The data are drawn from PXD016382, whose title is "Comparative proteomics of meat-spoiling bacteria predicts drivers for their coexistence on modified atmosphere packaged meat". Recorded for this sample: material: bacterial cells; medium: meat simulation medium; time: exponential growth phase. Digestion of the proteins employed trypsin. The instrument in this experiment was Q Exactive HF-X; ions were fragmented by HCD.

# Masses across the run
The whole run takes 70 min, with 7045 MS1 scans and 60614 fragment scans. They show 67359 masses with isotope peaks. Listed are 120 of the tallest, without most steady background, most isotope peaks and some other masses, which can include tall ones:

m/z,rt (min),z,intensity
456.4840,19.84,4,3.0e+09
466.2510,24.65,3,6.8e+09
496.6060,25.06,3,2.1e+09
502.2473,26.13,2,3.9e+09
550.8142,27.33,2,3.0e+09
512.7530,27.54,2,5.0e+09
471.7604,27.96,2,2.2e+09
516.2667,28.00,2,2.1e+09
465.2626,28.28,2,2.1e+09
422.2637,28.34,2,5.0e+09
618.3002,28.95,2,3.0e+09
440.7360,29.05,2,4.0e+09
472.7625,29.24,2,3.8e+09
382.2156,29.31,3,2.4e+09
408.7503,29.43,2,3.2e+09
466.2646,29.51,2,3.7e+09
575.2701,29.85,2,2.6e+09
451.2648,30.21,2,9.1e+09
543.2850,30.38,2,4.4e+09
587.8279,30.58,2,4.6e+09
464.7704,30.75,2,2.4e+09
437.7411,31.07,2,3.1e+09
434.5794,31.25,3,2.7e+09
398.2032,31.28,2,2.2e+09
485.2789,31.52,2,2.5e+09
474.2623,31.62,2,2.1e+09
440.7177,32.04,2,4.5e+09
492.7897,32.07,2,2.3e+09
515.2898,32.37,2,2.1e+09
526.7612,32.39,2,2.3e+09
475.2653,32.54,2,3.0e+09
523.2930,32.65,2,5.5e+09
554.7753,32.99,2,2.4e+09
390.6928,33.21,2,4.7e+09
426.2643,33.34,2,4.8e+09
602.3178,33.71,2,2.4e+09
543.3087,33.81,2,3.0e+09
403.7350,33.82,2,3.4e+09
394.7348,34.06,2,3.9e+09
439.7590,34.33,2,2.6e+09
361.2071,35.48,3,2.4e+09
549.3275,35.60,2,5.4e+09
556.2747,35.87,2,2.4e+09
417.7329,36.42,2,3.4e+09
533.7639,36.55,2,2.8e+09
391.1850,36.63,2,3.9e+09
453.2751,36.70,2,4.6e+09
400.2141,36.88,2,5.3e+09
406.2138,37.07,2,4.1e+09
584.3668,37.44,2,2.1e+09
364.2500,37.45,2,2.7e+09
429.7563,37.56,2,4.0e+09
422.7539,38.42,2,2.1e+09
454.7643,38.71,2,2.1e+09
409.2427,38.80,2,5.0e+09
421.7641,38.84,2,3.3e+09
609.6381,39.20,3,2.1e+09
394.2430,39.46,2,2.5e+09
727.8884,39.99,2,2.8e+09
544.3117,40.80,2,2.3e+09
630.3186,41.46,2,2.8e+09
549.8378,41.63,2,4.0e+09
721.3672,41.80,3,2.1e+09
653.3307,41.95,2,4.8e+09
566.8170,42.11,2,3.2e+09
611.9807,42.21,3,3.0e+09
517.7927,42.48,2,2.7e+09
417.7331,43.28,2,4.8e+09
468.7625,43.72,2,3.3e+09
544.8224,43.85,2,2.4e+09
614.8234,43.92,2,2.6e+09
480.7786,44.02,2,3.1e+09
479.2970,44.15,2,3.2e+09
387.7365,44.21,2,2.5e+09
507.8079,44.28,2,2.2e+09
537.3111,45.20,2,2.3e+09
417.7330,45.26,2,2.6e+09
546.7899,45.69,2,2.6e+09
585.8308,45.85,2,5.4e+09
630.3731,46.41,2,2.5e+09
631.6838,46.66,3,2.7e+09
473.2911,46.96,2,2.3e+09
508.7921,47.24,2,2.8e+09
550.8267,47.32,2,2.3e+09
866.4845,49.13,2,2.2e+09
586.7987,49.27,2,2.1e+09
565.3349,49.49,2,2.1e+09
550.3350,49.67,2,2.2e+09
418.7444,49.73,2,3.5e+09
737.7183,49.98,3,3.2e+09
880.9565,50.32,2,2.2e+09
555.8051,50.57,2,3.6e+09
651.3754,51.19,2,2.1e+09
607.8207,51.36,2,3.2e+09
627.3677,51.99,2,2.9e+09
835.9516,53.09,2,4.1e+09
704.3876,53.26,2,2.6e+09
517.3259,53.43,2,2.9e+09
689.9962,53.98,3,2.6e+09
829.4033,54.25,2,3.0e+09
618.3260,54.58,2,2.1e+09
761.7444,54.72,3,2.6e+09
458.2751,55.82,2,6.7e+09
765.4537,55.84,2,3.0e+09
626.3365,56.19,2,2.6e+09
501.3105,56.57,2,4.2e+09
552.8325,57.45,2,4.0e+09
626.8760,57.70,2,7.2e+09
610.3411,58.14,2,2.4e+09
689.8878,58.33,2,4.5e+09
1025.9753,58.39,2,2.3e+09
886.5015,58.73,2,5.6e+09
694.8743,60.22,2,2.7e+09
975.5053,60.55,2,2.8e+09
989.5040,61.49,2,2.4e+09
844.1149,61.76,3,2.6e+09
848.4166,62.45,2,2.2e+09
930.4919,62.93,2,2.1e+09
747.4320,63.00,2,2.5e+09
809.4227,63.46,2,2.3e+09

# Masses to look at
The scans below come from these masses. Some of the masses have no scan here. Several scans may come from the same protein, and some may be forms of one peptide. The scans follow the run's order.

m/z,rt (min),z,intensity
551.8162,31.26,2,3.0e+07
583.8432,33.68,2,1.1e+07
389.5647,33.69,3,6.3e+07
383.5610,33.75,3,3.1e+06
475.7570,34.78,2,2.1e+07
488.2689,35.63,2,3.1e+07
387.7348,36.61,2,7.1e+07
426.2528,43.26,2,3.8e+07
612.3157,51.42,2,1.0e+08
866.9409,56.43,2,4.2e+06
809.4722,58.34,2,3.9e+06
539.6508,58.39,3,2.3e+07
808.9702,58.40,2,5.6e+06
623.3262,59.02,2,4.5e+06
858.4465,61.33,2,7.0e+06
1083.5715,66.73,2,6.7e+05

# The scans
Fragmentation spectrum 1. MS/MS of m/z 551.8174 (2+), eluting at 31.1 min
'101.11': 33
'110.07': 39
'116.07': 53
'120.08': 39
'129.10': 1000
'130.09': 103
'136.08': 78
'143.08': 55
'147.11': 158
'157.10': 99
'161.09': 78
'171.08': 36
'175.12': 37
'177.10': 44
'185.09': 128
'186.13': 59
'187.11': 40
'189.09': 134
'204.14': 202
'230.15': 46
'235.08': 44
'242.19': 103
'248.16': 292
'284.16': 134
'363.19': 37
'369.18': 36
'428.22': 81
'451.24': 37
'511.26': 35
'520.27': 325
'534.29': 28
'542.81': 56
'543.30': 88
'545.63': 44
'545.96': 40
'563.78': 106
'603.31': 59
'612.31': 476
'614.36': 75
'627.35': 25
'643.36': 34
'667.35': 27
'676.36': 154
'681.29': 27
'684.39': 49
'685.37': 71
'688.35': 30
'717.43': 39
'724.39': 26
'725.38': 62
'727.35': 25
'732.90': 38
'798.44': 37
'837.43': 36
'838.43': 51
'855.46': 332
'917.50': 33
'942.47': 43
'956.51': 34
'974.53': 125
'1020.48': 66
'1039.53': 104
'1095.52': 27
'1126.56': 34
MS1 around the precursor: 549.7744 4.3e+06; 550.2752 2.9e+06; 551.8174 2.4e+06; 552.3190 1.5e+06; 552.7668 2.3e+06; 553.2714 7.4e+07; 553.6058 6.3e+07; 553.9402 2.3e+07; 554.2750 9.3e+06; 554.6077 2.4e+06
Potential peptides:
1) KGAELQIDTK (99%)
Peak annotations:
'101.11': 33 a1
'110.07': 39 ?
'116.07': 53 ?
'120.08': 39 ?
'129.10': 1000 y1-18
'130.09': 103 y1-17
'136.08': 78 ?
'143.08': 55 ?
'147.11': 158 y1
'157.10': 99 ?
'161.09': 78 ?
'171.08': 36 ?
'175.12': 37 ?
'177.10': 44 ?
'185.09': 128 ?
'186.13': 59 b2
'187.11': 40 ?
'189.09': 134 ?
'204.14': 202 ?
'230.15': 46 y2-18
'235.08': 44 ?
'242.19': 103 ?
'248.16': 292 y2
'284.16': 134 ?
'363.19': 37 y3
'369.18': 36 b4-17
'428.22': 81 ?
'451.24': 37 ?
'511.26': 35 ?
'520.27': 325 ?
'534.29': 28 ?
'542.81': 56 p-18^2
'543.30': 88 p-17^2
'545.63': 44 ?
'545.96': 40 ?
'563.78': 106 ?
'603.31': 59 ?
'612.31': 476 ?
'614.36': 75 ?
'627.35': 25 b6
'643.36': 34 ?
'667.35': 27 ?
'676.36': 154 ?
'681.29': 27 ?
'684.39': 49 ?
'685.37': 71 ?
'688.35': 30 ?
'717.43': 39 y6
'724.39': 26 ?
'725.38': 62 ?
'727.35': 25 ?
'732.90': 38 ?
'798.44': 37 ?
'837.43': 36 ?
'838.43': 51 b8-17
'855.46': 332 ?
'917.50': 33 y8
'942.47': 43 ?
'956.51': 34 b9
'974.53': 125 y9
'1020.48': 66 ?
'1039.53': 104 ?
'1095.52': 27 ?
'1126.56': 34 ?

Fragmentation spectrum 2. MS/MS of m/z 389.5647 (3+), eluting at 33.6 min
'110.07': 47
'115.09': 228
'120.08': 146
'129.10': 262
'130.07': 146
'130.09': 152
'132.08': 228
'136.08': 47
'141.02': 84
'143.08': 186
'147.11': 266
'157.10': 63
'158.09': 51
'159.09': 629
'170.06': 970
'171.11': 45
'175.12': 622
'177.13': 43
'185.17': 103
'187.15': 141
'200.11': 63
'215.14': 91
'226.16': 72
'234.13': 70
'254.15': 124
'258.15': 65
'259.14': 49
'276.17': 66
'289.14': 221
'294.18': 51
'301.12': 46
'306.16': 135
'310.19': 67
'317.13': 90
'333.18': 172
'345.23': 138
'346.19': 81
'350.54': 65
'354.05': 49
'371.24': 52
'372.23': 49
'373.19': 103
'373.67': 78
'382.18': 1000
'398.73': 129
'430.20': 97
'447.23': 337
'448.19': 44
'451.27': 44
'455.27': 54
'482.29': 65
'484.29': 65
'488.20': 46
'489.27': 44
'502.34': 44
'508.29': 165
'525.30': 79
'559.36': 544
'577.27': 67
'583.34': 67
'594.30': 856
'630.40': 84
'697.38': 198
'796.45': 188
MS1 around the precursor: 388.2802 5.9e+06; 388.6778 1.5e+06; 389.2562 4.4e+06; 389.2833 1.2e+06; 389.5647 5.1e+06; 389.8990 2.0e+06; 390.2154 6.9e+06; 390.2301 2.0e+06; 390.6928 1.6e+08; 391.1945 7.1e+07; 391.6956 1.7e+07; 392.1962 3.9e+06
Potential peptides:
1) VGTIVNTHGIR (99%)
Peak annotations:
'110.07': 47 imm H
'115.09': 228 ?
'120.08': 146 ?
'129.10': 262 a2
'130.07': 146 ?
'130.09': 152 ?
'132.08': 228 ?
'136.08': 47 ?
'141.02': 84 ?
'143.08': 186 ?
'147.11': 266 ?
'157.10': 63 b2
'158.09': 51 y1-17
'159.09': 629 ?
'170.06': 970 ?
'171.11': 45 ?
'175.12': 622 y1
'177.13': 43 ?
'185.17': 103 ?
'187.15': 141 ?
'200.11': 63 ?
'215.14': 91 ?
'226.16': 72 ?
'234.13': 70 ?
'254.15': 124 ?
'258.15': 65 b3
'259.14': 49 ?
'276.17': 66 ?
'289.14': 221 ?
'294.18': 51 ?
'301.12': 46 ?
'306.16': 135 ?
'310.19': 67 ?
'317.13': 90 ?
'333.18': 172 ?
'345.23': 138 y3
'346.19': 81 ?
'350.54': 65 ?
'354.05': 49 ?
'371.24': 52 ?
'372.23': 49 ?
'373.19': 103 ?
'373.67': 78 ?
'382.18': 1000 ?
'398.73': 129 y7^2
'430.20': 97 ?
'447.23': 337 ?
'448.19': 44 ?
'451.27': 44 ?
'455.27': 54 y8^2
'482.29': 65 y4
'484.29': 65 ?
'488.20': 46 ?
'489.27': 44 ?
'502.34': 44 ?
'508.29': 165 ?
'525.30': 79 y10-18^2
'559.36': 544 ?
'577.27': 67 ?
'583.34': 67 y5
'594.30': 856 ?
'630.40': 84 ?
'697.38': 198 y6
'796.45': 188 y7

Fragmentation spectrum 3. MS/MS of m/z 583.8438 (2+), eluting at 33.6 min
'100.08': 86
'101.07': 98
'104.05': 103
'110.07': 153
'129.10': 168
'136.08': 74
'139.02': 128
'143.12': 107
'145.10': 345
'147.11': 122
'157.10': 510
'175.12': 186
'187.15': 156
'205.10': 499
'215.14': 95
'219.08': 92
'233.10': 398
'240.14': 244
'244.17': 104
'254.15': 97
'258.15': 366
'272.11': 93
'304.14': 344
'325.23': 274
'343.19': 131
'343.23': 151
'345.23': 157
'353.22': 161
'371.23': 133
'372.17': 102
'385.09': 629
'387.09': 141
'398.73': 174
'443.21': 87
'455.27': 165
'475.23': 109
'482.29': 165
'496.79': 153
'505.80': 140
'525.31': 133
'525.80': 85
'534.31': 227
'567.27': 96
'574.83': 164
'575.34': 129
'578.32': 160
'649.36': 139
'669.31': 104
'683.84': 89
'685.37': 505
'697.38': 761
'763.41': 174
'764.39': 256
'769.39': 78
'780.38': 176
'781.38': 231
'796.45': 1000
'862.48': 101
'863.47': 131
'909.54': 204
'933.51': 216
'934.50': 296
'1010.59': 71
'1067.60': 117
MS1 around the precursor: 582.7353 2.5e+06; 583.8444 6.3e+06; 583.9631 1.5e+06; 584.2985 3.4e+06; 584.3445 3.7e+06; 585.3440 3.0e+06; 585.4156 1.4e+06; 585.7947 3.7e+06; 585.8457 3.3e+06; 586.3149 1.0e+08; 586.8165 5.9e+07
Same neutral mass as scan 2, in a different charge state and at about the same time. The peaks in common include scan 2's b3, y1, y3, y4, y6, y7, y7^2 and y8^2.
Potential peptides:
1) VGTIVNTHGIR (99%)
Peak annotations:
'100.08': 86 ?
'101.07': 98 ?
'104.05': 103 ?
'110.07': 153 imm H
'129.10': 168 a2
'136.08': 74 ?
'139.02': 128 ?
'143.12': 107 ?
'145.10': 345 ?
'147.11': 122 ?
'157.10': 510 b2
'175.12': 186 y1
'187.15': 156 int(TI-28)
'205.10': 499 ?
'215.14': 95 int(TI)
'219.08': 92 ?
'233.10': 398 ?
'240.14': 244 b3-18
'244.17': 104 ?
'254.15': 97 ?
'258.15': 366 b3
'272.11': 93 ?
'304.14': 344 ?
'325.23': 274 ?
'343.19': 131 ?
'343.23': 151 ?
'345.23': 157 y3
'353.22': 161 b4-18
'371.23': 133 b4
'372.17': 102 ?
'385.09': 629 ?
'387.09': 141 ?
'398.73': 174 y7^2
'443.21': 87 ?
'455.27': 165 y8^2
'475.23': 109 ?
'482.29': 165 y4
'496.79': 153 y9-18^2
'505.80': 140 y9^2
'525.31': 133 y10-18^2
'525.80': 85 y10-17^2
'534.31': 227 y10^2
'567.27': 96 ?
'574.83': 164 ?
'575.34': 129 ?
'578.32': 160 ?
'649.36': 139 ?
'669.31': 104 ?
'683.84': 89 ?
'685.37': 505 ?
'697.38': 761 y6
'763.41': 174 ?
'764.39': 256 ?
'769.39': 78 ?
'780.38': 176 ?
'781.38': 231 ?
'796.45': 1000 y7
'862.48': 101 ?
'863.47': 131 ?
'909.54': 204 y8
'933.51': 216 ?
'934.50': 296 ?
'1010.59': 71 y9
'1067.60': 117 y10

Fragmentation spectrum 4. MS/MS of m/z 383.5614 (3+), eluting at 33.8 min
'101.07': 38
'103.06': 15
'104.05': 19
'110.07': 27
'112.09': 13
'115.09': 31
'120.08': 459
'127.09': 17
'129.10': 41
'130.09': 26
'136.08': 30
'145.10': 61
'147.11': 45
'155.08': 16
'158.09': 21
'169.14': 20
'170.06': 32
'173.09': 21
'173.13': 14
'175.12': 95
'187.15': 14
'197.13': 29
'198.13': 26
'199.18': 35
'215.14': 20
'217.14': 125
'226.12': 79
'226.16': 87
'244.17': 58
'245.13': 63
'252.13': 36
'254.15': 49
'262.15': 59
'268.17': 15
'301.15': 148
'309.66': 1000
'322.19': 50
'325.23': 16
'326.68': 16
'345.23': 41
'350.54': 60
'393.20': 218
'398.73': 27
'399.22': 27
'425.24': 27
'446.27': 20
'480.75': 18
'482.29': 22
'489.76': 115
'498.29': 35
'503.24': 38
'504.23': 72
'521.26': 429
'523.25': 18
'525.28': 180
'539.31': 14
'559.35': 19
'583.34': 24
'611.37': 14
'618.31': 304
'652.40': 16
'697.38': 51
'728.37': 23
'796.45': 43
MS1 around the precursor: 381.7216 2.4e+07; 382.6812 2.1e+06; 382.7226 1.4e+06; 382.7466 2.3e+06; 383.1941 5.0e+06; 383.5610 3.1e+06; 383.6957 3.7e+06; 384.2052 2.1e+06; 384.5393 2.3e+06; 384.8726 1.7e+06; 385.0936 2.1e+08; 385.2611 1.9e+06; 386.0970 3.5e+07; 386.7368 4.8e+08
Potential peptides:
1) VGT(-h2o)IVNTHGIR (30%)
Peak annotations:
'101.07': 38 ?
'103.06': 15 ?
'104.05': 19 ?
'110.07': 27 imm H
'112.09': 13 imm R-17
'115.09': 31 ?
'120.08': 459 ?
'127.09': 17 ?
'129.10': 41 a2
'130.09': 26 ?
'136.08': 30 ?
'145.10': 61 ?
'147.11': 45 ?
'155.08': 16 ?
'158.09': 21 y1-17
'169.14': 20 ?
'170.06': 32 ?
'173.09': 21 ?
'173.13': 14 ?
'175.12': 95 y1
'187.15': 14 ?
'197.13': 29 ?
'198.13': 26 ?
'199.18': 35 ?
'215.14': 20 ?
'217.14': 125 ?
'226.12': 79 ?
'226.16': 87 ?
'244.17': 58 ?
'245.13': 63 ?
'252.13': 36 ?
'254.15': 49 ?
'262.15': 59 ?
'268.17': 15 ?
'301.15': 148 ?
'309.66': 1000 ?
'322.19': 50 ?
'325.23': 16 ?
'326.68': 16 ?
'345.23': 41 y3
'350.54': 60 y10^3
'393.20': 218 ?
'398.73': 27 y7^2
'399.22': 27 ?
'425.24': 27 ?
'446.27': 20 y8-18^2
'480.75': 18 ?
'482.29': 22 y4
'489.76': 115 ?
'498.29': 35 ?
'503.24': 38 ?
'504.23': 72 ?
'521.26': 429 ?
'523.25': 18 ?
'525.28': 180 ?
'539.31': 14 ?
'559.35': 19 ?
'583.34': 24 y5
'611.37': 14 ?
'618.31': 304 ?
'652.40': 16 ?
'697.38': 51 y6
'728.37': 23 ?
'796.45': 43 y7

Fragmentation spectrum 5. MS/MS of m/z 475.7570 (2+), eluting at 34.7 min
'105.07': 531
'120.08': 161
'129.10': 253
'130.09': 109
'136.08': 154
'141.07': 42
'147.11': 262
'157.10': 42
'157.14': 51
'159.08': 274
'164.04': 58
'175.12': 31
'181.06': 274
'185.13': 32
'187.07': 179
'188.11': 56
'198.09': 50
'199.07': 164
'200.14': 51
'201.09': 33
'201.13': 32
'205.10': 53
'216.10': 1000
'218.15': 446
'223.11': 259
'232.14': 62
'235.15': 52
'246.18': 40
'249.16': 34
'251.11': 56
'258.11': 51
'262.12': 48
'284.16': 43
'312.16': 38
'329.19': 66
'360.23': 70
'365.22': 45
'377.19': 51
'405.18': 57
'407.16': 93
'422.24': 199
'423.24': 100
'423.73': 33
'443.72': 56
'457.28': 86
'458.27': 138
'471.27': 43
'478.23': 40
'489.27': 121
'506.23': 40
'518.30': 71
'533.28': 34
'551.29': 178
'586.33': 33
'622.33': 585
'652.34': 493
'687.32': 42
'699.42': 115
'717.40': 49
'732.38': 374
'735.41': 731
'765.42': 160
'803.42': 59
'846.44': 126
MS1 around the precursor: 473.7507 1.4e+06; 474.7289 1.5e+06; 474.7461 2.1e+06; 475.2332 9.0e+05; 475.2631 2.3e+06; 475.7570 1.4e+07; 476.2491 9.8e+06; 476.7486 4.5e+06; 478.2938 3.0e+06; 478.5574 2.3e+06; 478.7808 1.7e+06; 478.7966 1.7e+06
Potential peptides:
1) SQIAEGFAK (99%)
Peak annotations:
'105.07': 531 ?
'120.08': 161 imm F
'129.10': 253 y1-18
'130.09': 109 y1-17
'136.08': 154 ?
'141.07': 42 ?
'147.11': 262 y1
'157.10': 42 ?
'157.14': 51 int(IA-28)
'159.08': 274 int(EG-28)
'164.04': 58 ?
'175.12': 31 ?
'181.06': 274 ?
'185.13': 32 int(IA)
'187.07': 179 int(EG)
'188.11': 56 a2
'198.09': 50 b2-18
'199.07': 164 b2-17
'200.14': 51 y2-18
'201.09': 33 int(AE)
'201.13': 32 y2-17
'205.10': 53 ?
'216.10': 1000 b2
'218.15': 446 y2
'223.11': 259 ?
'232.14': 62 ?
'235.15': 52 ?
'246.18': 40 ?
'249.16': 34 ?
'251.11': 56 ?
'258.11': 51 int(AEG)
'262.12': 48 ?
'284.16': 43 ?
'312.16': 38 b3-17
'329.19': 66 b3
'360.23': 70 ?
'365.22': 45 y3
'377.19': 51 ?
'405.18': 57 int(AEGF)
'407.16': 93 ?
'422.24': 199 y4
'423.24': 100 y8-18^2
'423.73': 33 ?
'443.72': 56 ?
'457.28': 86 ?
'458.27': 138 ?
'471.27': 43 ?
'478.23': 40 ?
'489.27': 121 ?
'506.23': 40 ?
'518.30': 71 ?
'533.28': 34 y5-18
'551.29': 178 y5
'586.33': 33 ?
'622.33': 585 y6
'652.34': 493 ?
'687.32': 42 ?
'699.42': 115 ?
'717.40': 49 y7-18
'732.38': 374 ?
'735.41': 731 y7
'765.42': 160 ?
'803.42': 59 ?
'846.44': 126 y8-17

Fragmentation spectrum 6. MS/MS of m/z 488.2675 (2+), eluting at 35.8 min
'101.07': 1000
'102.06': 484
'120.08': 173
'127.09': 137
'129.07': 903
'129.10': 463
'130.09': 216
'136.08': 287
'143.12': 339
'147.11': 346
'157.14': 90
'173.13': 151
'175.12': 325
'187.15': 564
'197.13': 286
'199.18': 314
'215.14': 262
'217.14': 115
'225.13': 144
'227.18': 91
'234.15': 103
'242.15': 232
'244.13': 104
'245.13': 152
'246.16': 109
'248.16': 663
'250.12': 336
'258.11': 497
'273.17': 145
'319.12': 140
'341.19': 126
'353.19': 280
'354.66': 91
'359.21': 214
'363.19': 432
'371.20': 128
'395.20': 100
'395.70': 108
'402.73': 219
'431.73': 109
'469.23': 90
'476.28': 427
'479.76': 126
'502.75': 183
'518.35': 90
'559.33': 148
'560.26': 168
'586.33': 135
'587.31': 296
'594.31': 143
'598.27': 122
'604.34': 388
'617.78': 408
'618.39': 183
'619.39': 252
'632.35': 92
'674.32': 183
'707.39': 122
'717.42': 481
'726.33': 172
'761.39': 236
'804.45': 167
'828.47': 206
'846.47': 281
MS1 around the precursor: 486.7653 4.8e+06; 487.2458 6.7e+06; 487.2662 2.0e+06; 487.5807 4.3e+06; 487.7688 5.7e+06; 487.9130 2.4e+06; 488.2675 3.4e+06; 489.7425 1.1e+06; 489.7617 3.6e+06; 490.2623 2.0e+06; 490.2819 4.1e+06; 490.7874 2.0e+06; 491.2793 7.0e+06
Potential peptides:
1) GAELQIDTK with an M+1 precursor (99%)
Peak annotations:
'101.07': 1000 a2
'102.06': 484 imm E
'120.08': 173 ?
'127.09': 137 ?
'129.07': 903 b2
'129.10': 463 y1-18
'130.09': 216 y1-17
'136.08': 287 ?
'143.12': 339 ?
'147.11': 346 y1
'157.14': 90 ?
'173.13': 151 ?
'175.12': 325 ?
'187.15': 564 ?
'197.13': 286 ?
'199.18': 314 ?
'215.14': 262 ?
'217.14': 115 ?
'225.13': 144 ?
'227.18': 91 ?
'234.15': 103 ?
'242.15': 232 int(LQ)
'244.13': 104 ?
'245.13': 152 ?
'246.16': 109 ?
'248.16': 663 y2
'250.12': 336 ?
'258.11': 497 b3
'273.17': 145 ?
'319.12': 140 ?
'341.19': 126 ?
'353.19': 280 b4-18
'354.66': 91 ?
'359.21': 214 ?
'363.19': 432 y3
'371.20': 128 b4
'395.20': 100 ?
'395.70': 108 ?
'402.73': 219 ?
'431.73': 109 ?
'469.23': 90 ?
'476.28': 427 y4
'479.76': 126 ?
'502.75': 183 ?
'518.35': 90 ?
'559.33': 148 ?
'560.26': 168 ?
'586.33': 135 y5-18
'587.31': 296 y5-17
'594.31': 143 ?
'598.27': 122 ?
'604.34': 388 y5
'617.78': 408 ?
'618.39': 183 ?
'619.39': 252 ?
'632.35': 92 ?
'674.32': 183 ?
'707.39': 122 ?
'717.42': 481 y6
'726.33': 172 ?
'761.39': 236 ?
'804.45': 167 ?
'828.47': 206 ?
'846.47': 281 y7

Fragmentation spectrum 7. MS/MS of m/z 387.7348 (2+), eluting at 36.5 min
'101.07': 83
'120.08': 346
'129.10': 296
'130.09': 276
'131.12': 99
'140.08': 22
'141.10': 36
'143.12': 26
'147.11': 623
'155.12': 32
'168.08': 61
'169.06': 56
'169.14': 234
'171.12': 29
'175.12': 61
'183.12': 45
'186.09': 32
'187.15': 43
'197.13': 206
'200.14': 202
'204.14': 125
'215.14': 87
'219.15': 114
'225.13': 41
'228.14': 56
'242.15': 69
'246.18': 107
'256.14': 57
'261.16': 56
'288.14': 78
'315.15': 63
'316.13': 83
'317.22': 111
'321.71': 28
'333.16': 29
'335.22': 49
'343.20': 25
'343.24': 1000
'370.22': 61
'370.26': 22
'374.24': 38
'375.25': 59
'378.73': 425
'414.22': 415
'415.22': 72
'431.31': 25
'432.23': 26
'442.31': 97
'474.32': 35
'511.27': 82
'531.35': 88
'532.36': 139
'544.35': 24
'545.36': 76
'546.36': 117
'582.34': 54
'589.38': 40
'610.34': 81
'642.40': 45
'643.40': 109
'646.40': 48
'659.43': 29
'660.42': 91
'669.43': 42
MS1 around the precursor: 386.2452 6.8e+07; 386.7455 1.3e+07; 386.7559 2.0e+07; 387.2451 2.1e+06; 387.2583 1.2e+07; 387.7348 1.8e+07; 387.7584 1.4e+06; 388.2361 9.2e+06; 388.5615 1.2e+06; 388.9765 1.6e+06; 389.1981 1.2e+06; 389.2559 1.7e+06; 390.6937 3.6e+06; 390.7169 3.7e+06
Potential peptides:
1) QGFVPVK (99%)
Peak annotations:
'101.07': 83 a1
'120.08': 346 imm F
'129.10': 296 y1-18
'130.09': 276 y1-17
'131.12': 99 ?
'140.08': 22 ?
'141.10': 36 ?
'143.12': 26 ?
'147.11': 623 y1
'155.12': 32 ?
'168.08': 61 b2-18
'169.06': 56 b2-17
'169.14': 234 int(VP-28)
'171.12': 29 ?
'175.12': 61 ?
'183.12': 45 ?
'186.09': 32 b2
'187.15': 43 ?
'197.13': 206 int(VP)
'200.14': 202 ?
'204.14': 125 ?
'215.14': 87 ?
'219.15': 114 ?
'225.13': 41 ?
'228.14': 56 ?
'242.15': 69 ?
'246.18': 107 y2
'256.14': 57 ?
'261.16': 56 ?
'288.14': 78 ?
'315.15': 63 b3-18
'316.13': 83 b3-17
'317.22': 111 ?
'321.71': 28 ?
'333.16': 29 b3
'335.22': 49 ?
'343.20': 25 ?
'343.24': 1000 y3
'370.22': 61 ?
'370.26': 22 ?
'374.24': 38 ?
'375.25': 59 ?
'378.73': 425 p-18^2
'414.22': 415 b4-18
'415.22': 72 ?
'431.31': 25 ?
'432.23': 26 b4
'442.31': 97 y4
'474.32': 35 ?
'511.27': 82 b5-18
'531.35': 88 ?
'532.36': 139 ?
'544.35': 24 ?
'545.36': 76 ?
'546.36': 117 ?
'582.34': 54 ?
'589.38': 40 y5
'610.34': 81 b6-18
'642.40': 45 ?
'643.40': 109 ?
'646.40': 48 y6
'659.43': 29 ?
'660.42': 91 ?
'669.43': 42 ?

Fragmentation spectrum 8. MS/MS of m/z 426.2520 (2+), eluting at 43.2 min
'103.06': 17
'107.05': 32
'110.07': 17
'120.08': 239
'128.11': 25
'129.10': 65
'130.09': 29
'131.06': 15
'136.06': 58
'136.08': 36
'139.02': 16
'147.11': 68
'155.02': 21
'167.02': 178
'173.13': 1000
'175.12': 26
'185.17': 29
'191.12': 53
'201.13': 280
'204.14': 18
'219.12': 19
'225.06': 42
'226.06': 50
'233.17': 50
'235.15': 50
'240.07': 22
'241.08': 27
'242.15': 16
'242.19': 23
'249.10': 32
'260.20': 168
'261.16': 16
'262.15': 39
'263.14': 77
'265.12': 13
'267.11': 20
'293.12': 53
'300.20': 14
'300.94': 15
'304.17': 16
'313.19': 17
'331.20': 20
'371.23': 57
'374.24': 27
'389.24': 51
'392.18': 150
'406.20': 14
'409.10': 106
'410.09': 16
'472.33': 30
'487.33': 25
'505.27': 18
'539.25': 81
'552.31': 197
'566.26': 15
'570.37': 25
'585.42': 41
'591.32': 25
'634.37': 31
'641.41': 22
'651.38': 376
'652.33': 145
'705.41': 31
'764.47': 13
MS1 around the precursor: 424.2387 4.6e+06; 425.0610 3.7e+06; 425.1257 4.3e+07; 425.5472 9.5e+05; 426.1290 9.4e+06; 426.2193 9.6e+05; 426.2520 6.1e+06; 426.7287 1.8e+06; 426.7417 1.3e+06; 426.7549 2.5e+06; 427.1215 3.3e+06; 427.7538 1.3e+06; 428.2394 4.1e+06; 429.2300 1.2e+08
Potential peptides:
1) SLVYELK (99%)
Peak annotations:
'103.06': 17 ?
'107.05': 32 ?
'110.07': 17 ?
'120.08': 239 ?
'128.11': 25 ?
'129.10': 65 y1-18
'130.09': 29 y1-17
'131.06': 15 ?
'136.06': 58 ?
'136.08': 36 imm Y
'139.02': 16 ?
'147.11': 68 y1
'155.02': 21 ?
'167.02': 178 ?
'173.13': 1000 a2
'175.12': 26 ?
'185.17': 29 ?
'191.12': 53 ?
'201.13': 280 b2
'204.14': 18 ?
'219.12': 19 ?
'225.06': 42 ?
'226.06': 50 ?
'233.17': 50 ?
'235.15': 50 int(VY-28)
'240.07': 22 ?
'241.08': 27 ?
'242.15': 16 ?
'242.19': 23 y2-18
'249.10': 32 ?
'260.20': 168 y2
'261.16': 16 ?
'262.15': 39 ?
'263.14': 77 int(VY)
'265.12': 13 int(YE-28)
'267.11': 20 ?
'293.12': 53 int(YE)
'300.20': 14 b3
'300.94': 15 ?
'304.17': 16 ?
'313.19': 17 ?
'331.20': 20 ?
'371.23': 57 y3-18
'374.24': 27 ?
'389.24': 51 y3
'392.18': 150 int(VYE)
'406.20': 14 int(YEL)
'409.10': 106 ?
'410.09': 16 ?
'472.33': 30 ?
'487.33': 25 ?
'505.27': 18 int(LVYE)
'539.25': 81 ?
'552.31': 197 y4
'566.26': 15 ?
'570.37': 25 ?
'585.42': 41 ?
'591.32': 25 ?
'634.37': 31 ?
'641.41': 22 ?
'651.38': 376 y5
'652.33': 145 ?
'705.41': 31 ?
'764.47': 13 y6
Probably mixed in: FAM(ox)IGLGK, charge 2, m/z 426.74; its peaks: 204.14 is y2 | 219.12 is b2 | 374.24 is y4 | 487.33 is y5 | 634.37 is y6 | 705.41 is y7

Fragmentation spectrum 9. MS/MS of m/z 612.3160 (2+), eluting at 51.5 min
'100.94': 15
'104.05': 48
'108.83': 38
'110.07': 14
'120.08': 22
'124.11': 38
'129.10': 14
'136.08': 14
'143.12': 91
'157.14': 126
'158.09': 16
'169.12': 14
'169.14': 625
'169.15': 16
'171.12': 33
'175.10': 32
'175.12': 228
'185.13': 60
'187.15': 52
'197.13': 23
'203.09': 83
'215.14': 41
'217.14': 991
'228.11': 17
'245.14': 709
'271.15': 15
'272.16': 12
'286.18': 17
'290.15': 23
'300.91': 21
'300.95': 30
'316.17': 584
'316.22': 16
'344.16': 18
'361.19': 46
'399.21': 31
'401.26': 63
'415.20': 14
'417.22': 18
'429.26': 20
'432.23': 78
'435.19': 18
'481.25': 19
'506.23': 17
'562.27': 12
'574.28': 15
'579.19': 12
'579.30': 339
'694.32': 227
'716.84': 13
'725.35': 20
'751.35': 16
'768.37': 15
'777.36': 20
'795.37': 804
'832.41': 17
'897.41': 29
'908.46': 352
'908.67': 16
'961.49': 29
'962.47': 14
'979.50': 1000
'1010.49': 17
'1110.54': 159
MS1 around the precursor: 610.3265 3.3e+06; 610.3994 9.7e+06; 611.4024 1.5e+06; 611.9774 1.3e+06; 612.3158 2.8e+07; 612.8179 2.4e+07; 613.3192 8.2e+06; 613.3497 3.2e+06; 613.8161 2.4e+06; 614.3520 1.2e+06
Potential peptides:
1) IMAITDFAADR (99%)
Peak annotations:
'100.94': 15 ?
'104.05': 48 imm M
'108.83': 38 ?
'110.07': 14 ?
'120.08': 22 imm F
'124.11': 38 ?
'129.10': 14 ?
'136.08': 14 ?
'143.12': 91 ?
'157.14': 126 int(AI-28)
'158.09': 16 y1-17
'169.12': 14 ?
'169.14': 625 ?
'169.15': 16 ?
'171.12': 33 ?
'175.10': 32 ?
'175.12': 228 y1
'185.13': 60 int(AI)
'187.15': 52 int(IT-28)
'197.13': 23 int(IT-18)
'203.09': 83 int(MA)
'215.14': 41 int(IT)
'217.14': 991 a2
'228.11': 17 ?
'245.14': 709 b2
'271.15': 15 ?
'272.16': 12 ?
'286.18': 17 int(AIT)
'290.15': 23 y2
'300.91': 21 ?
'300.95': 30 ?
'316.17': 584 b3
'316.22': 16 ?
'344.16': 18 y3-17
'361.19': 46 y3
'399.21': 31 ?
'401.26': 63 a4
'415.20': 14 y4-17
'417.22': 18 int(MAIT)
'429.26': 20 b4
'432.23': 78 y4
'435.19': 18 int(TDFA)
'481.25': 19 y9-18^2
'506.23': 17 ?
'562.27': 12 y5-17
'574.28': 15 ?
'579.19': 12 ?
'579.30': 339 y5
'694.32': 227 y6
'716.84': 13 ?
'725.35': 20 ?
'751.35': 16 ?
'768.37': 15 ?
'777.36': 20 y7-18
'795.37': 804 y7
'832.41': 17 ?
'897.41': 29 ?
'908.46': 352 y8
'908.67': 16 ?
'961.49': 29 y9-18
'962.47': 14 y9-17
'979.50': 1000 y9
'1010.49': 17 ?
'1110.54': 159 y10

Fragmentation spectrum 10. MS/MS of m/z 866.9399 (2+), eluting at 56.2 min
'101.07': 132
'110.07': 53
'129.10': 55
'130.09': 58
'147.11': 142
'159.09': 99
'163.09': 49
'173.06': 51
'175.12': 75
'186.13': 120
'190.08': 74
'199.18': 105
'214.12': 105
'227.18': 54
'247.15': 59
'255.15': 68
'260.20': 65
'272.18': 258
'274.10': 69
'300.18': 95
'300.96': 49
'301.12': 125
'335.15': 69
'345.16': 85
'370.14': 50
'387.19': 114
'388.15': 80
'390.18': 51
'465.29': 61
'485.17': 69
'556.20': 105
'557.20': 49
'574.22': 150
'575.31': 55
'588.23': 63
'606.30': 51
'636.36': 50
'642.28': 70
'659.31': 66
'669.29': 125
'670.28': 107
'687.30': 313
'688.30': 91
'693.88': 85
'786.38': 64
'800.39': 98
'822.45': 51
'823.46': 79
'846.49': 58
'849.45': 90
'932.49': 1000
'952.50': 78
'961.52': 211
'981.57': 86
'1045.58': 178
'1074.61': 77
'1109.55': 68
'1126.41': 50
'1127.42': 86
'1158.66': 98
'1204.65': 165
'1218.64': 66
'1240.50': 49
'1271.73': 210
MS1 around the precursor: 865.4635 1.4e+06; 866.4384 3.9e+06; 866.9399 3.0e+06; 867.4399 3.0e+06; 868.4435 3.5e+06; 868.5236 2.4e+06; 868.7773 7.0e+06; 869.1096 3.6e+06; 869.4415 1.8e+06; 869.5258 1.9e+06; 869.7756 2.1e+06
Potential peptides:
1) DGQSDALIPM(ox)IDDVVK with an M+1 precursor (98%)
Peak annotations:
'101.07': 132 imm Q
'110.07': 53 ?
'129.10': 55 y1-18
'130.09': 58 y1-17
'147.11': 142 y1
'159.09': 99 ?
'163.09': 49 ?
'173.06': 51 b2
'175.12': 75 ?
'186.13': 120 ?
'190.08': 74 ?
'199.18': 105 int(LI-28)
'214.12': 105 ?
'227.18': 54 int(LI)
'247.15': 59 ?
'255.15': 68 ?
'260.20': 65 ?
'272.18': 258 ?
'274.10': 69 int(SDA)
'300.18': 95 ?
'300.96': 49 ?
'301.12': 125 b3
'335.15': 69 ?
'345.16': 85 ?
'370.14': 50 b4-18
'387.19': 114 int(SDAL)
'388.15': 80 b4
'390.18': 51 ?
'465.29': 61 ?
'485.17': 69 b5-18
'556.20': 105 b6-18
'557.20': 49 b6-17
'574.22': 150 b6
'575.31': 55 y5
'588.23': 63 ?
'606.30': 51 ?
'636.36': 50 ?
'642.28': 70 ?
'659.31': 66 a7
'669.29': 125 b7-18
'670.28': 107 b7-17
'687.30': 313 b7
'688.30': 91 ?
'693.88': 85 ?
'786.38': 64 ?
'800.39': 98 b8
'822.45': 51 ?
'823.46': 79 ?
'846.49': 58 ?
'849.45': 90 ?
'932.49': 1000 y8
'952.50': 78 ?
'961.52': 211 ?
'981.57': 86 y9-64
'1045.58': 178 y9
'1074.61': 77 ?
'1109.55': 68 ?
'1126.41': 50 ?
'1127.42': 86 ?
'1158.66': 98 y10
'1204.65': 165 ?
'1218.64': 66 ?
'1240.50': 49 ?
'1271.73': 210 ?

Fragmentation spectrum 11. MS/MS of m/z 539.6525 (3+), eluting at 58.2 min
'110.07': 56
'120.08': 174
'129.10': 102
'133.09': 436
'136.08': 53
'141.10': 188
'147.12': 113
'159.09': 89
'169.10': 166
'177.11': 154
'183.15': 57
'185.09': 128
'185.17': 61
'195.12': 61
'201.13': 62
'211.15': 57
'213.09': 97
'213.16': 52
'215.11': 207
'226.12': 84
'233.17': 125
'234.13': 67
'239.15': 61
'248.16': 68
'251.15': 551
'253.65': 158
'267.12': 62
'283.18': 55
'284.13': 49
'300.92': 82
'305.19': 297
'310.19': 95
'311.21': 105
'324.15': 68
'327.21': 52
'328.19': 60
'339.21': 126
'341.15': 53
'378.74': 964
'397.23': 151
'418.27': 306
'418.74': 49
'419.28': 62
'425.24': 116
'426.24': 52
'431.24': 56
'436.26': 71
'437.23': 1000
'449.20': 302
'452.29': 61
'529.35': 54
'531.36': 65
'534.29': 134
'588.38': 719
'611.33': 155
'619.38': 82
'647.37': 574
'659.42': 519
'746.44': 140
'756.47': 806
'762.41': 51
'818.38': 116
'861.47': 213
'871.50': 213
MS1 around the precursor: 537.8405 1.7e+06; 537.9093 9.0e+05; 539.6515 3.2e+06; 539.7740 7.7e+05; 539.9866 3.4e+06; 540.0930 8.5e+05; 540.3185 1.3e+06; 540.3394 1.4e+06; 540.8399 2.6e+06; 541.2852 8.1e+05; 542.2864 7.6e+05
Potential peptides:
1) LHWPLVDPAGIIGTK (99%)
Peak annotations:
'110.07': 56 imm H
'120.08': 174 ?
'129.10': 102 y1-18
'133.09': 436 ?
'136.08': 53 ?
'141.10': 188 int(PA-28)
'147.12': 113 y1
'159.09': 89 imm W
'169.10': 166 int(PA)
'177.11': 154 ?
'183.15': 57 int(PL-28)
'185.09': 128 int(DP-28)
'185.17': 61 int(LV-28)
'195.12': 61 ?
'201.13': 62 y4-17^2
'211.15': 57 int(PL)
'213.09': 97 int(DP)
'213.16': 52 int(LV)
'215.11': 207 int(VD)
'226.12': 84 int(PAG)
'233.17': 125 ?
'234.13': 67 ?
'239.15': 61 ?
'248.16': 68 y2
'251.15': 551 b2
'253.65': 158 ?
'267.12': 62 ?
'283.18': 55 ?
'284.13': 49 int(DPA)
'300.92': 82 ?
'305.19': 297 y3
'310.19': 95 ?
'311.21': 105 ?
'324.15': 68 int(HW)
'327.21': 52 ?
'328.19': 60 int(LVD)
'339.21': 126 int(PAGI)
'341.15': 53 int(DPAG)
'378.74': 964 y8^2
'397.23': 151 int(WPL)
'418.27': 306 y4
'418.74': 49 ?
'419.28': 62 ?
'425.24': 116 int(PLVD)
'426.24': 52 ?
'431.24': 56 b7^2
'436.26': 71 y9^2
'437.23': 1000 b3
'449.20': 302 ?
'452.29': 61 int(PAGII)
'529.35': 54 ?
'531.36': 65 y5
'534.29': 134 b4
'588.38': 719 y6
'611.33': 155 ?
'619.38': 82 a5
'647.37': 574 b5
'659.42': 519 y7
'746.44': 140 b6
'756.47': 806 y8
'762.41': 51 ?
'818.38': 116 ?
'861.47': 213 b7
'871.50': 213 y9

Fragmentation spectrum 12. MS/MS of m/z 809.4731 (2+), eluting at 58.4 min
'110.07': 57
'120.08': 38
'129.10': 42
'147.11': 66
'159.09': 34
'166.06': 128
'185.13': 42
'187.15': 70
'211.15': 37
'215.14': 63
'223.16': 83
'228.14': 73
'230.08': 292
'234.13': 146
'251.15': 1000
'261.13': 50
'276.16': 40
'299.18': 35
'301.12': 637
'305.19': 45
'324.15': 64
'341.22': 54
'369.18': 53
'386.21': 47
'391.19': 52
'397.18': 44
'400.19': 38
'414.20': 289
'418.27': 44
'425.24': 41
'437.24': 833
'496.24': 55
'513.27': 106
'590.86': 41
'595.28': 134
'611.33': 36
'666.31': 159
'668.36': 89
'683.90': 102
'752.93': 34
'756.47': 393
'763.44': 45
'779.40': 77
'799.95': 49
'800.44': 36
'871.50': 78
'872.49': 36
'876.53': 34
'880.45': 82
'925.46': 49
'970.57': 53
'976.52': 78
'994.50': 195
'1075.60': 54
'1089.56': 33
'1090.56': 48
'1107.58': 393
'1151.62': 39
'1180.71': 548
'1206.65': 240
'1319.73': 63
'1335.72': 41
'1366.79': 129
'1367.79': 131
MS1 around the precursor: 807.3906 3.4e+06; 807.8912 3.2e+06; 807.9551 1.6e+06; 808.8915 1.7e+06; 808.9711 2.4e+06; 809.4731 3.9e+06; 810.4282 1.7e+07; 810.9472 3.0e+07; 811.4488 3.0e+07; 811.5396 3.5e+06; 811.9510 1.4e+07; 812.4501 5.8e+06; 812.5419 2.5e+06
Potential peptides:
1) LHWPLVDPAGIIGTK with an M+1 precursor (99%)
Peak annotations:
'110.07': 57 imm H
'120.08': 38 ?
'129.10': 42 y1-18
'147.11': 66 y1
'159.09': 34 imm W
'166.06': 128 ?
'185.13': 42 ?
'187.15': 70 ?
'211.15': 37 int(PL)
'215.14': 63 ?
'223.16': 83 a2
'228.14': 73 ?
'230.08': 292 ?
'234.13': 146 ?
'251.15': 1000 b2
'261.13': 50 ?
'276.16': 40 ?
'299.18': 35 ?
'301.12': 637 ?
'305.19': 45 y3
'324.15': 64 int(HW)
'341.22': 54 int(GIIG)
'369.18': 53 ?
'386.21': 47 ?
'391.19': 52 ?
'397.18': 44 ?
'400.19': 38 ?
'414.20': 289 ?
'418.27': 44 y4
'425.24': 41 int(PLVD)
'437.24': 833 b3
'496.24': 55 ?
'513.27': 106 ?
'590.86': 41 y12^2
'595.28': 134 ?
'611.33': 36 ?
'666.31': 159 ?
'668.36': 89 ?
'683.90': 102 y13^2
'752.93': 34 ?
'756.47': 393 y8
'763.44': 45 ?
'779.40': 77 ?
'799.95': 49 ?
'800.44': 36 ?
'871.50': 78 y9
'872.49': 36 ?
'876.53': 34 ?
'880.45': 82 ?
'925.46': 49 ?
'970.57': 53 y10
'976.52': 78 ?
'994.50': 195 ?
'1075.60': 54 ?
'1089.56': 33 ?
'1090.56': 48 ?
'1107.58': 393 ?
'1151.62': 39 ?
'1180.71': 548 y12
'1206.65': 240 ?
'1319.73': 63 ?
'1335.72': 41 ?
'1366.79': 129 y13
'1367.79': 131 y13 M+1

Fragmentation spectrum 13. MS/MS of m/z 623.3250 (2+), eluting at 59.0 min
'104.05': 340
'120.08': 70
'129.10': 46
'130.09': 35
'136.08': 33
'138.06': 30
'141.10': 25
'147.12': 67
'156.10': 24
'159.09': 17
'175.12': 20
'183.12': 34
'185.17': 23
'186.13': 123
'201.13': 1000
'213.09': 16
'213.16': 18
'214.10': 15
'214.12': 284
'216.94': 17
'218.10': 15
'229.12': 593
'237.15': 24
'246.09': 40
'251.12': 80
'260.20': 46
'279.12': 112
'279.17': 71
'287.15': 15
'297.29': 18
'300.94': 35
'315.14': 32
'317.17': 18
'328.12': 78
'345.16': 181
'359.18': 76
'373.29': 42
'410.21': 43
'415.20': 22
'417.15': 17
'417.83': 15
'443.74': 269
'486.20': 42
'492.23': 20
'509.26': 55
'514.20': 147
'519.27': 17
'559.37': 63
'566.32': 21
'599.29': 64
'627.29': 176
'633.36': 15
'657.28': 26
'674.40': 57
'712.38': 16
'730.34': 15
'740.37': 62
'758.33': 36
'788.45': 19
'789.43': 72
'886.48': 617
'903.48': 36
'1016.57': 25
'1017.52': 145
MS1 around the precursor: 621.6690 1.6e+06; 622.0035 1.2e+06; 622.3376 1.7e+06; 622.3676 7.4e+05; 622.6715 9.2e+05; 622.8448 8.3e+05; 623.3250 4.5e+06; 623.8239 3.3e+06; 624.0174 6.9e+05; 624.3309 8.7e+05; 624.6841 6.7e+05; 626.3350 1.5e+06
Potential peptides:
1) DIMPDDWIIK (90%)
Peak annotations:
'104.05': 340 imm M
'120.08': 70 ?
'129.10': 46 y1-18
'130.09': 35 y1-17
'136.08': 33 ?
'138.06': 30 ?
'141.10': 25 ?
'147.12': 67 y1
'156.10': 24 ?
'159.09': 17 imm W
'175.12': 20 ?
'183.12': 34 ?
'185.17': 23 ?
'186.13': 123 ?
'201.13': 1000 a2
'213.09': 16 int(PD)
'213.16': 18 ?
'214.10': 15 ?
'214.12': 284 ?
'216.94': 17 ?
'218.10': 15 ?
'229.12': 593 b2
'237.15': 24 ?
'246.09': 40 ?
'251.12': 80 ?
'260.20': 46 y2
'279.12': 112 ?
'279.17': 71 ?
'287.15': 15 ?
'297.29': 18 ?
'300.94': 35 ?
'315.14': 32 ?
'317.17': 18 ?
'328.12': 78 int(PDD)
'345.16': 181 ?
'359.18': 76 ?
'373.29': 42 y3
'410.21': 43 ?
'415.20': 22 int(DWI)
'417.15': 17 int(DDW)
'417.83': 15 ?
'443.74': 269 y7^2
'486.20': 42 ?
'492.23': 20 ?
'509.26': 55 y8^2
'514.20': 147 int(PDDW)
'519.27': 17 ?
'559.37': 63 y4
'566.32': 21 ?
'599.29': 64 ?
'627.29': 176 int(PDDWI)
'633.36': 15 ?
'657.28': 26 ?
'674.40': 57 y5
'712.38': 16 ?
'730.34': 15 ?
'740.37': 62 int(PDDWII)
'758.33': 36 ?
'788.45': 19 ?
'789.43': 72 y6
'886.48': 617 y7
'903.48': 36 ?
'1016.57': 25 ?
'1017.52': 145 y8

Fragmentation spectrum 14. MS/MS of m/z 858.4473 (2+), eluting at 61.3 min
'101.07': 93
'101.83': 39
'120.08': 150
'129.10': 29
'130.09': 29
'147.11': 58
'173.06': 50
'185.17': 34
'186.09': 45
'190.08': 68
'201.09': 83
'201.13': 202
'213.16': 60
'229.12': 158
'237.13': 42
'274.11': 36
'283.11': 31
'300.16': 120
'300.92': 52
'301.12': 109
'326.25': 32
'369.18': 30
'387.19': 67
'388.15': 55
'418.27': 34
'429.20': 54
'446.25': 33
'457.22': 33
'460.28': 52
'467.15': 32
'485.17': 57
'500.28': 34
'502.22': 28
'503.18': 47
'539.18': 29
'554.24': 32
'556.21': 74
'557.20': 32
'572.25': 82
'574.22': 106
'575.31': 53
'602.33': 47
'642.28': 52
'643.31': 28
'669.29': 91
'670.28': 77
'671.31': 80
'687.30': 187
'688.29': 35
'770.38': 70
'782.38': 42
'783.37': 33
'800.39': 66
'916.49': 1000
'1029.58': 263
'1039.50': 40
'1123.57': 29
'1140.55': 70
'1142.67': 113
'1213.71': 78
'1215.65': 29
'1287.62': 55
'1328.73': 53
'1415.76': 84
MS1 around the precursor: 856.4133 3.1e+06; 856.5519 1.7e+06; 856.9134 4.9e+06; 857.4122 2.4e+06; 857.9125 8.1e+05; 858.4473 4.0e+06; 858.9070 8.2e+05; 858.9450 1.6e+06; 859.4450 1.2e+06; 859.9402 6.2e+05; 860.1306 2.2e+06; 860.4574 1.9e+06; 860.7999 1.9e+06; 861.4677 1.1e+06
Potential peptides:
1) DGQSDALIPMIDDVVK (90%)
Peak annotations:
'101.07': 93 imm Q
'101.83': 39 ?
'120.08': 150 ?
'129.10': 29 y1-18
'130.09': 29 y1-17
'147.11': 58 y1
'173.06': 50 b2
'185.17': 34 ?
'186.09': 45 int(GQ)
'190.08': 68 ?
'201.09': 83 ?
'201.13': 202 int(ID-28)
'213.16': 60 ?
'229.12': 158 int(ID)
'237.13': 42 ?
'274.11': 36 int(SDA)
'283.11': 31 b3-18
'300.16': 120 int(DAL)
'300.92': 52 ?
'301.12': 109 b3
'326.25': 32 ?
'369.18': 30 ?
'387.19': 67 int(SDAL)
'388.15': 55 b4
'418.27': 34 ?
'429.20': 54 int(DDVV)
'446.25': 33 ?
'457.22': 33 ?
'460.28': 52 y4
'467.15': 32 ?
'485.17': 57 b5-18
'500.28': 34 ?
'502.22': 28 ?
'503.18': 47 b5
'539.18': 29 ?
'554.24': 32 ?
'556.21': 74 b6-18
'557.20': 32 ?
'572.25': 82 int(PMIDD)
'574.22': 106 b6
'575.31': 53 y5
'602.33': 47 ?
'642.28': 52 ?
'643.31': 28 ?
'669.29': 91 b7-18
'670.28': 77 b7-17
'671.31': 80 int(PMIDDV)
'687.30': 187 b7
'688.29': 35 ?
'770.38': 70 ?
'782.38': 42 b8-18
'783.37': 33 b8-17
'800.39': 66 b8
'916.49': 1000 y8
'1029.58': 263 y9
'1039.50': 40 ?
'1123.57': 29 ?
'1140.55': 70 ?
'1142.67': 113 y10
'1213.71': 78 y11
'1215.65': 29 ?
'1287.62': 55 ?
'1328.73': 53 y12
'1415.76': 84 y13

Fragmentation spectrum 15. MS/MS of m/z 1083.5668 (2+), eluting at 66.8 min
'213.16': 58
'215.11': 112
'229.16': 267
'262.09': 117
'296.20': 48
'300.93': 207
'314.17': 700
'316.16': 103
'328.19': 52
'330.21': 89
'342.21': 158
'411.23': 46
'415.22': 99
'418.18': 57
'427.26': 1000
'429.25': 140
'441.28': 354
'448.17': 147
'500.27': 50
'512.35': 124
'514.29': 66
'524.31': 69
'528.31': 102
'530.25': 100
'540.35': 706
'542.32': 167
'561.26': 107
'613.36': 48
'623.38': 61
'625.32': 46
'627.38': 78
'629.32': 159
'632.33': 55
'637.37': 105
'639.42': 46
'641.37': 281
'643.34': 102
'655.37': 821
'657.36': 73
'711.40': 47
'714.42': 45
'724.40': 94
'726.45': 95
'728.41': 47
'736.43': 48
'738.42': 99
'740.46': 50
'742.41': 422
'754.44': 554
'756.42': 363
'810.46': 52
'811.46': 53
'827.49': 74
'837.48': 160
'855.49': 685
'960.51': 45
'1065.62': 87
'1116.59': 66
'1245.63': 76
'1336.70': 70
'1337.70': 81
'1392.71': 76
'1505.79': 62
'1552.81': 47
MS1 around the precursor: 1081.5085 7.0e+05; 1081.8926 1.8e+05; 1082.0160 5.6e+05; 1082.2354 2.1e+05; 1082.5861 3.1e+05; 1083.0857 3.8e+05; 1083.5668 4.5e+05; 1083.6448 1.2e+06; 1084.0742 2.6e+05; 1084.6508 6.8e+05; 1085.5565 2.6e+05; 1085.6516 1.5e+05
Potential peptides:
1) NM(ox)WLVLFEGVTNINEIEK with an M+1 precursor (65%)
2) NMW(ox)LVLFEGVTNINEIEK with an M+1 precursor (10%)
The fragments leave the site open.
Peak annotations for the first candidate:
'213.16': 58 ?
'215.11': 112 ?
'229.16': 267 ?
'262.09': 117 b2
'296.20': 48 ?
'300.93': 207 ?
'314.17': 700 ?
'316.16': 103 ?
'328.19': 52 ?
'330.21': 89 ?
'342.21': 158 ?
'411.23': 46 ?
'415.22': 99 ?
'418.18': 57 ?
'427.26': 1000 ?
'429.25': 140 ?
'441.28': 354 ?
'448.17': 147 b3
'500.27': 50 y4-18
'512.35': 124 ?
'514.29': 66 ?
'524.31': 69 ?
'528.31': 102 ?
'530.25': 100 ?
'540.35': 706 ?
'542.32': 167 ?
'561.26': 107 b4
'613.36': 48 ?
'623.38': 61 ?
'625.32': 46 ?
'627.38': 78 ?
'629.32': 159 ?
'632.33': 55 y5
'637.37': 105 ?
'639.42': 46 ?
'641.37': 281 ?
'643.34': 102 ?
'655.37': 821 ?
'657.36': 73 ?
'711.40': 47 ?
'714.42': 45 ?
'724.40': 94 ?
'726.45': 95 ?
'728.41': 47 ?
'736.43': 48 ?
'738.42': 99 ?
'740.46': 50 ?
'742.41': 422 ?
'754.44': 554 ?
'756.42': 363 ?
'810.46': 52 ?
'811.46': 53 ?
'827.49': 74 ?
'837.48': 160 ?
'855.49': 685 ?
'960.51': 45 y8
'1065.62': 87 ?
'1116.59': 66 y10
'1245.63': 76 y11
'1336.70': 70 ?
'1337.70': 81 ?
'1392.71': 76 y12
'1505.79': 62 y13
'1552.81': 47 ?

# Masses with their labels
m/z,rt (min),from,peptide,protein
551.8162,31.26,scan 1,KGAELQIDTK,rimM
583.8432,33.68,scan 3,VGTIVNTHGIR,rimM
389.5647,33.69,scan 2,VGTIVNTHGIR,rimM
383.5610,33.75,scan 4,VGT(-h2o)IVNTHGIR (only a guess),"rimM, if the peptide is right"
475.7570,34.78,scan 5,SQIAEGFAK,Arsenate reductase (A0ABP2B8Y2)
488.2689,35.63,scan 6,GAELQIDTK with an M+1 precursor,rimM
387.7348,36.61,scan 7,QGFVPVK,rimM
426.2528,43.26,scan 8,SLVYELK,Arsenate reductase (A0ABP2B8Y2)
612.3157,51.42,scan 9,IMAITDFAADR,rimM
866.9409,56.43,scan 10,DGQSDALIPM(ox)IDDVVK with an M+1 precursor,rimM
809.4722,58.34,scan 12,LHWPLVDPAGIIGTK with an M+1 precursor,Arsenate reductase (A0ABP2B8Y2)
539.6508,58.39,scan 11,LHWPLVDPAGIIGTK,Arsenate reductase (A0ABP2B8Y2)
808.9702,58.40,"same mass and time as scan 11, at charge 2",LHWPLVDPAGIIGTK,Arsenate reductase (A0ABP2B8Y2)
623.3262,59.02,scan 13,DIMPDDWIIK,Arsenate reductase (A0ABP2B8Y2)
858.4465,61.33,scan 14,DGQSDALIPMIDDVVK,rimM
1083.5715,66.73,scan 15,NM(ox)WLVLFEGVTNINEIEK with an M+1 precursor (uncertain),"rimM, if the peptide is right"

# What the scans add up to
- Scans 1, 2, 3, 6, 7, 9, 10 and 14: 6 peptides of Ribosome maturation factor RimM (rimM, A0A9Q3T068). These scans cover residues 10-20, 25-35, 38-54 and 139-154 of its 173 residues. Scans 4 and 15 may belong here too.
- Scans 5, 8, 11, 12 and 13: 4 peptides of Arsenate reductase (C122C_1691, A0ABP2B8Y2). These scans cover residues 14-32, 96-110 and 126-132 of its 136 residues.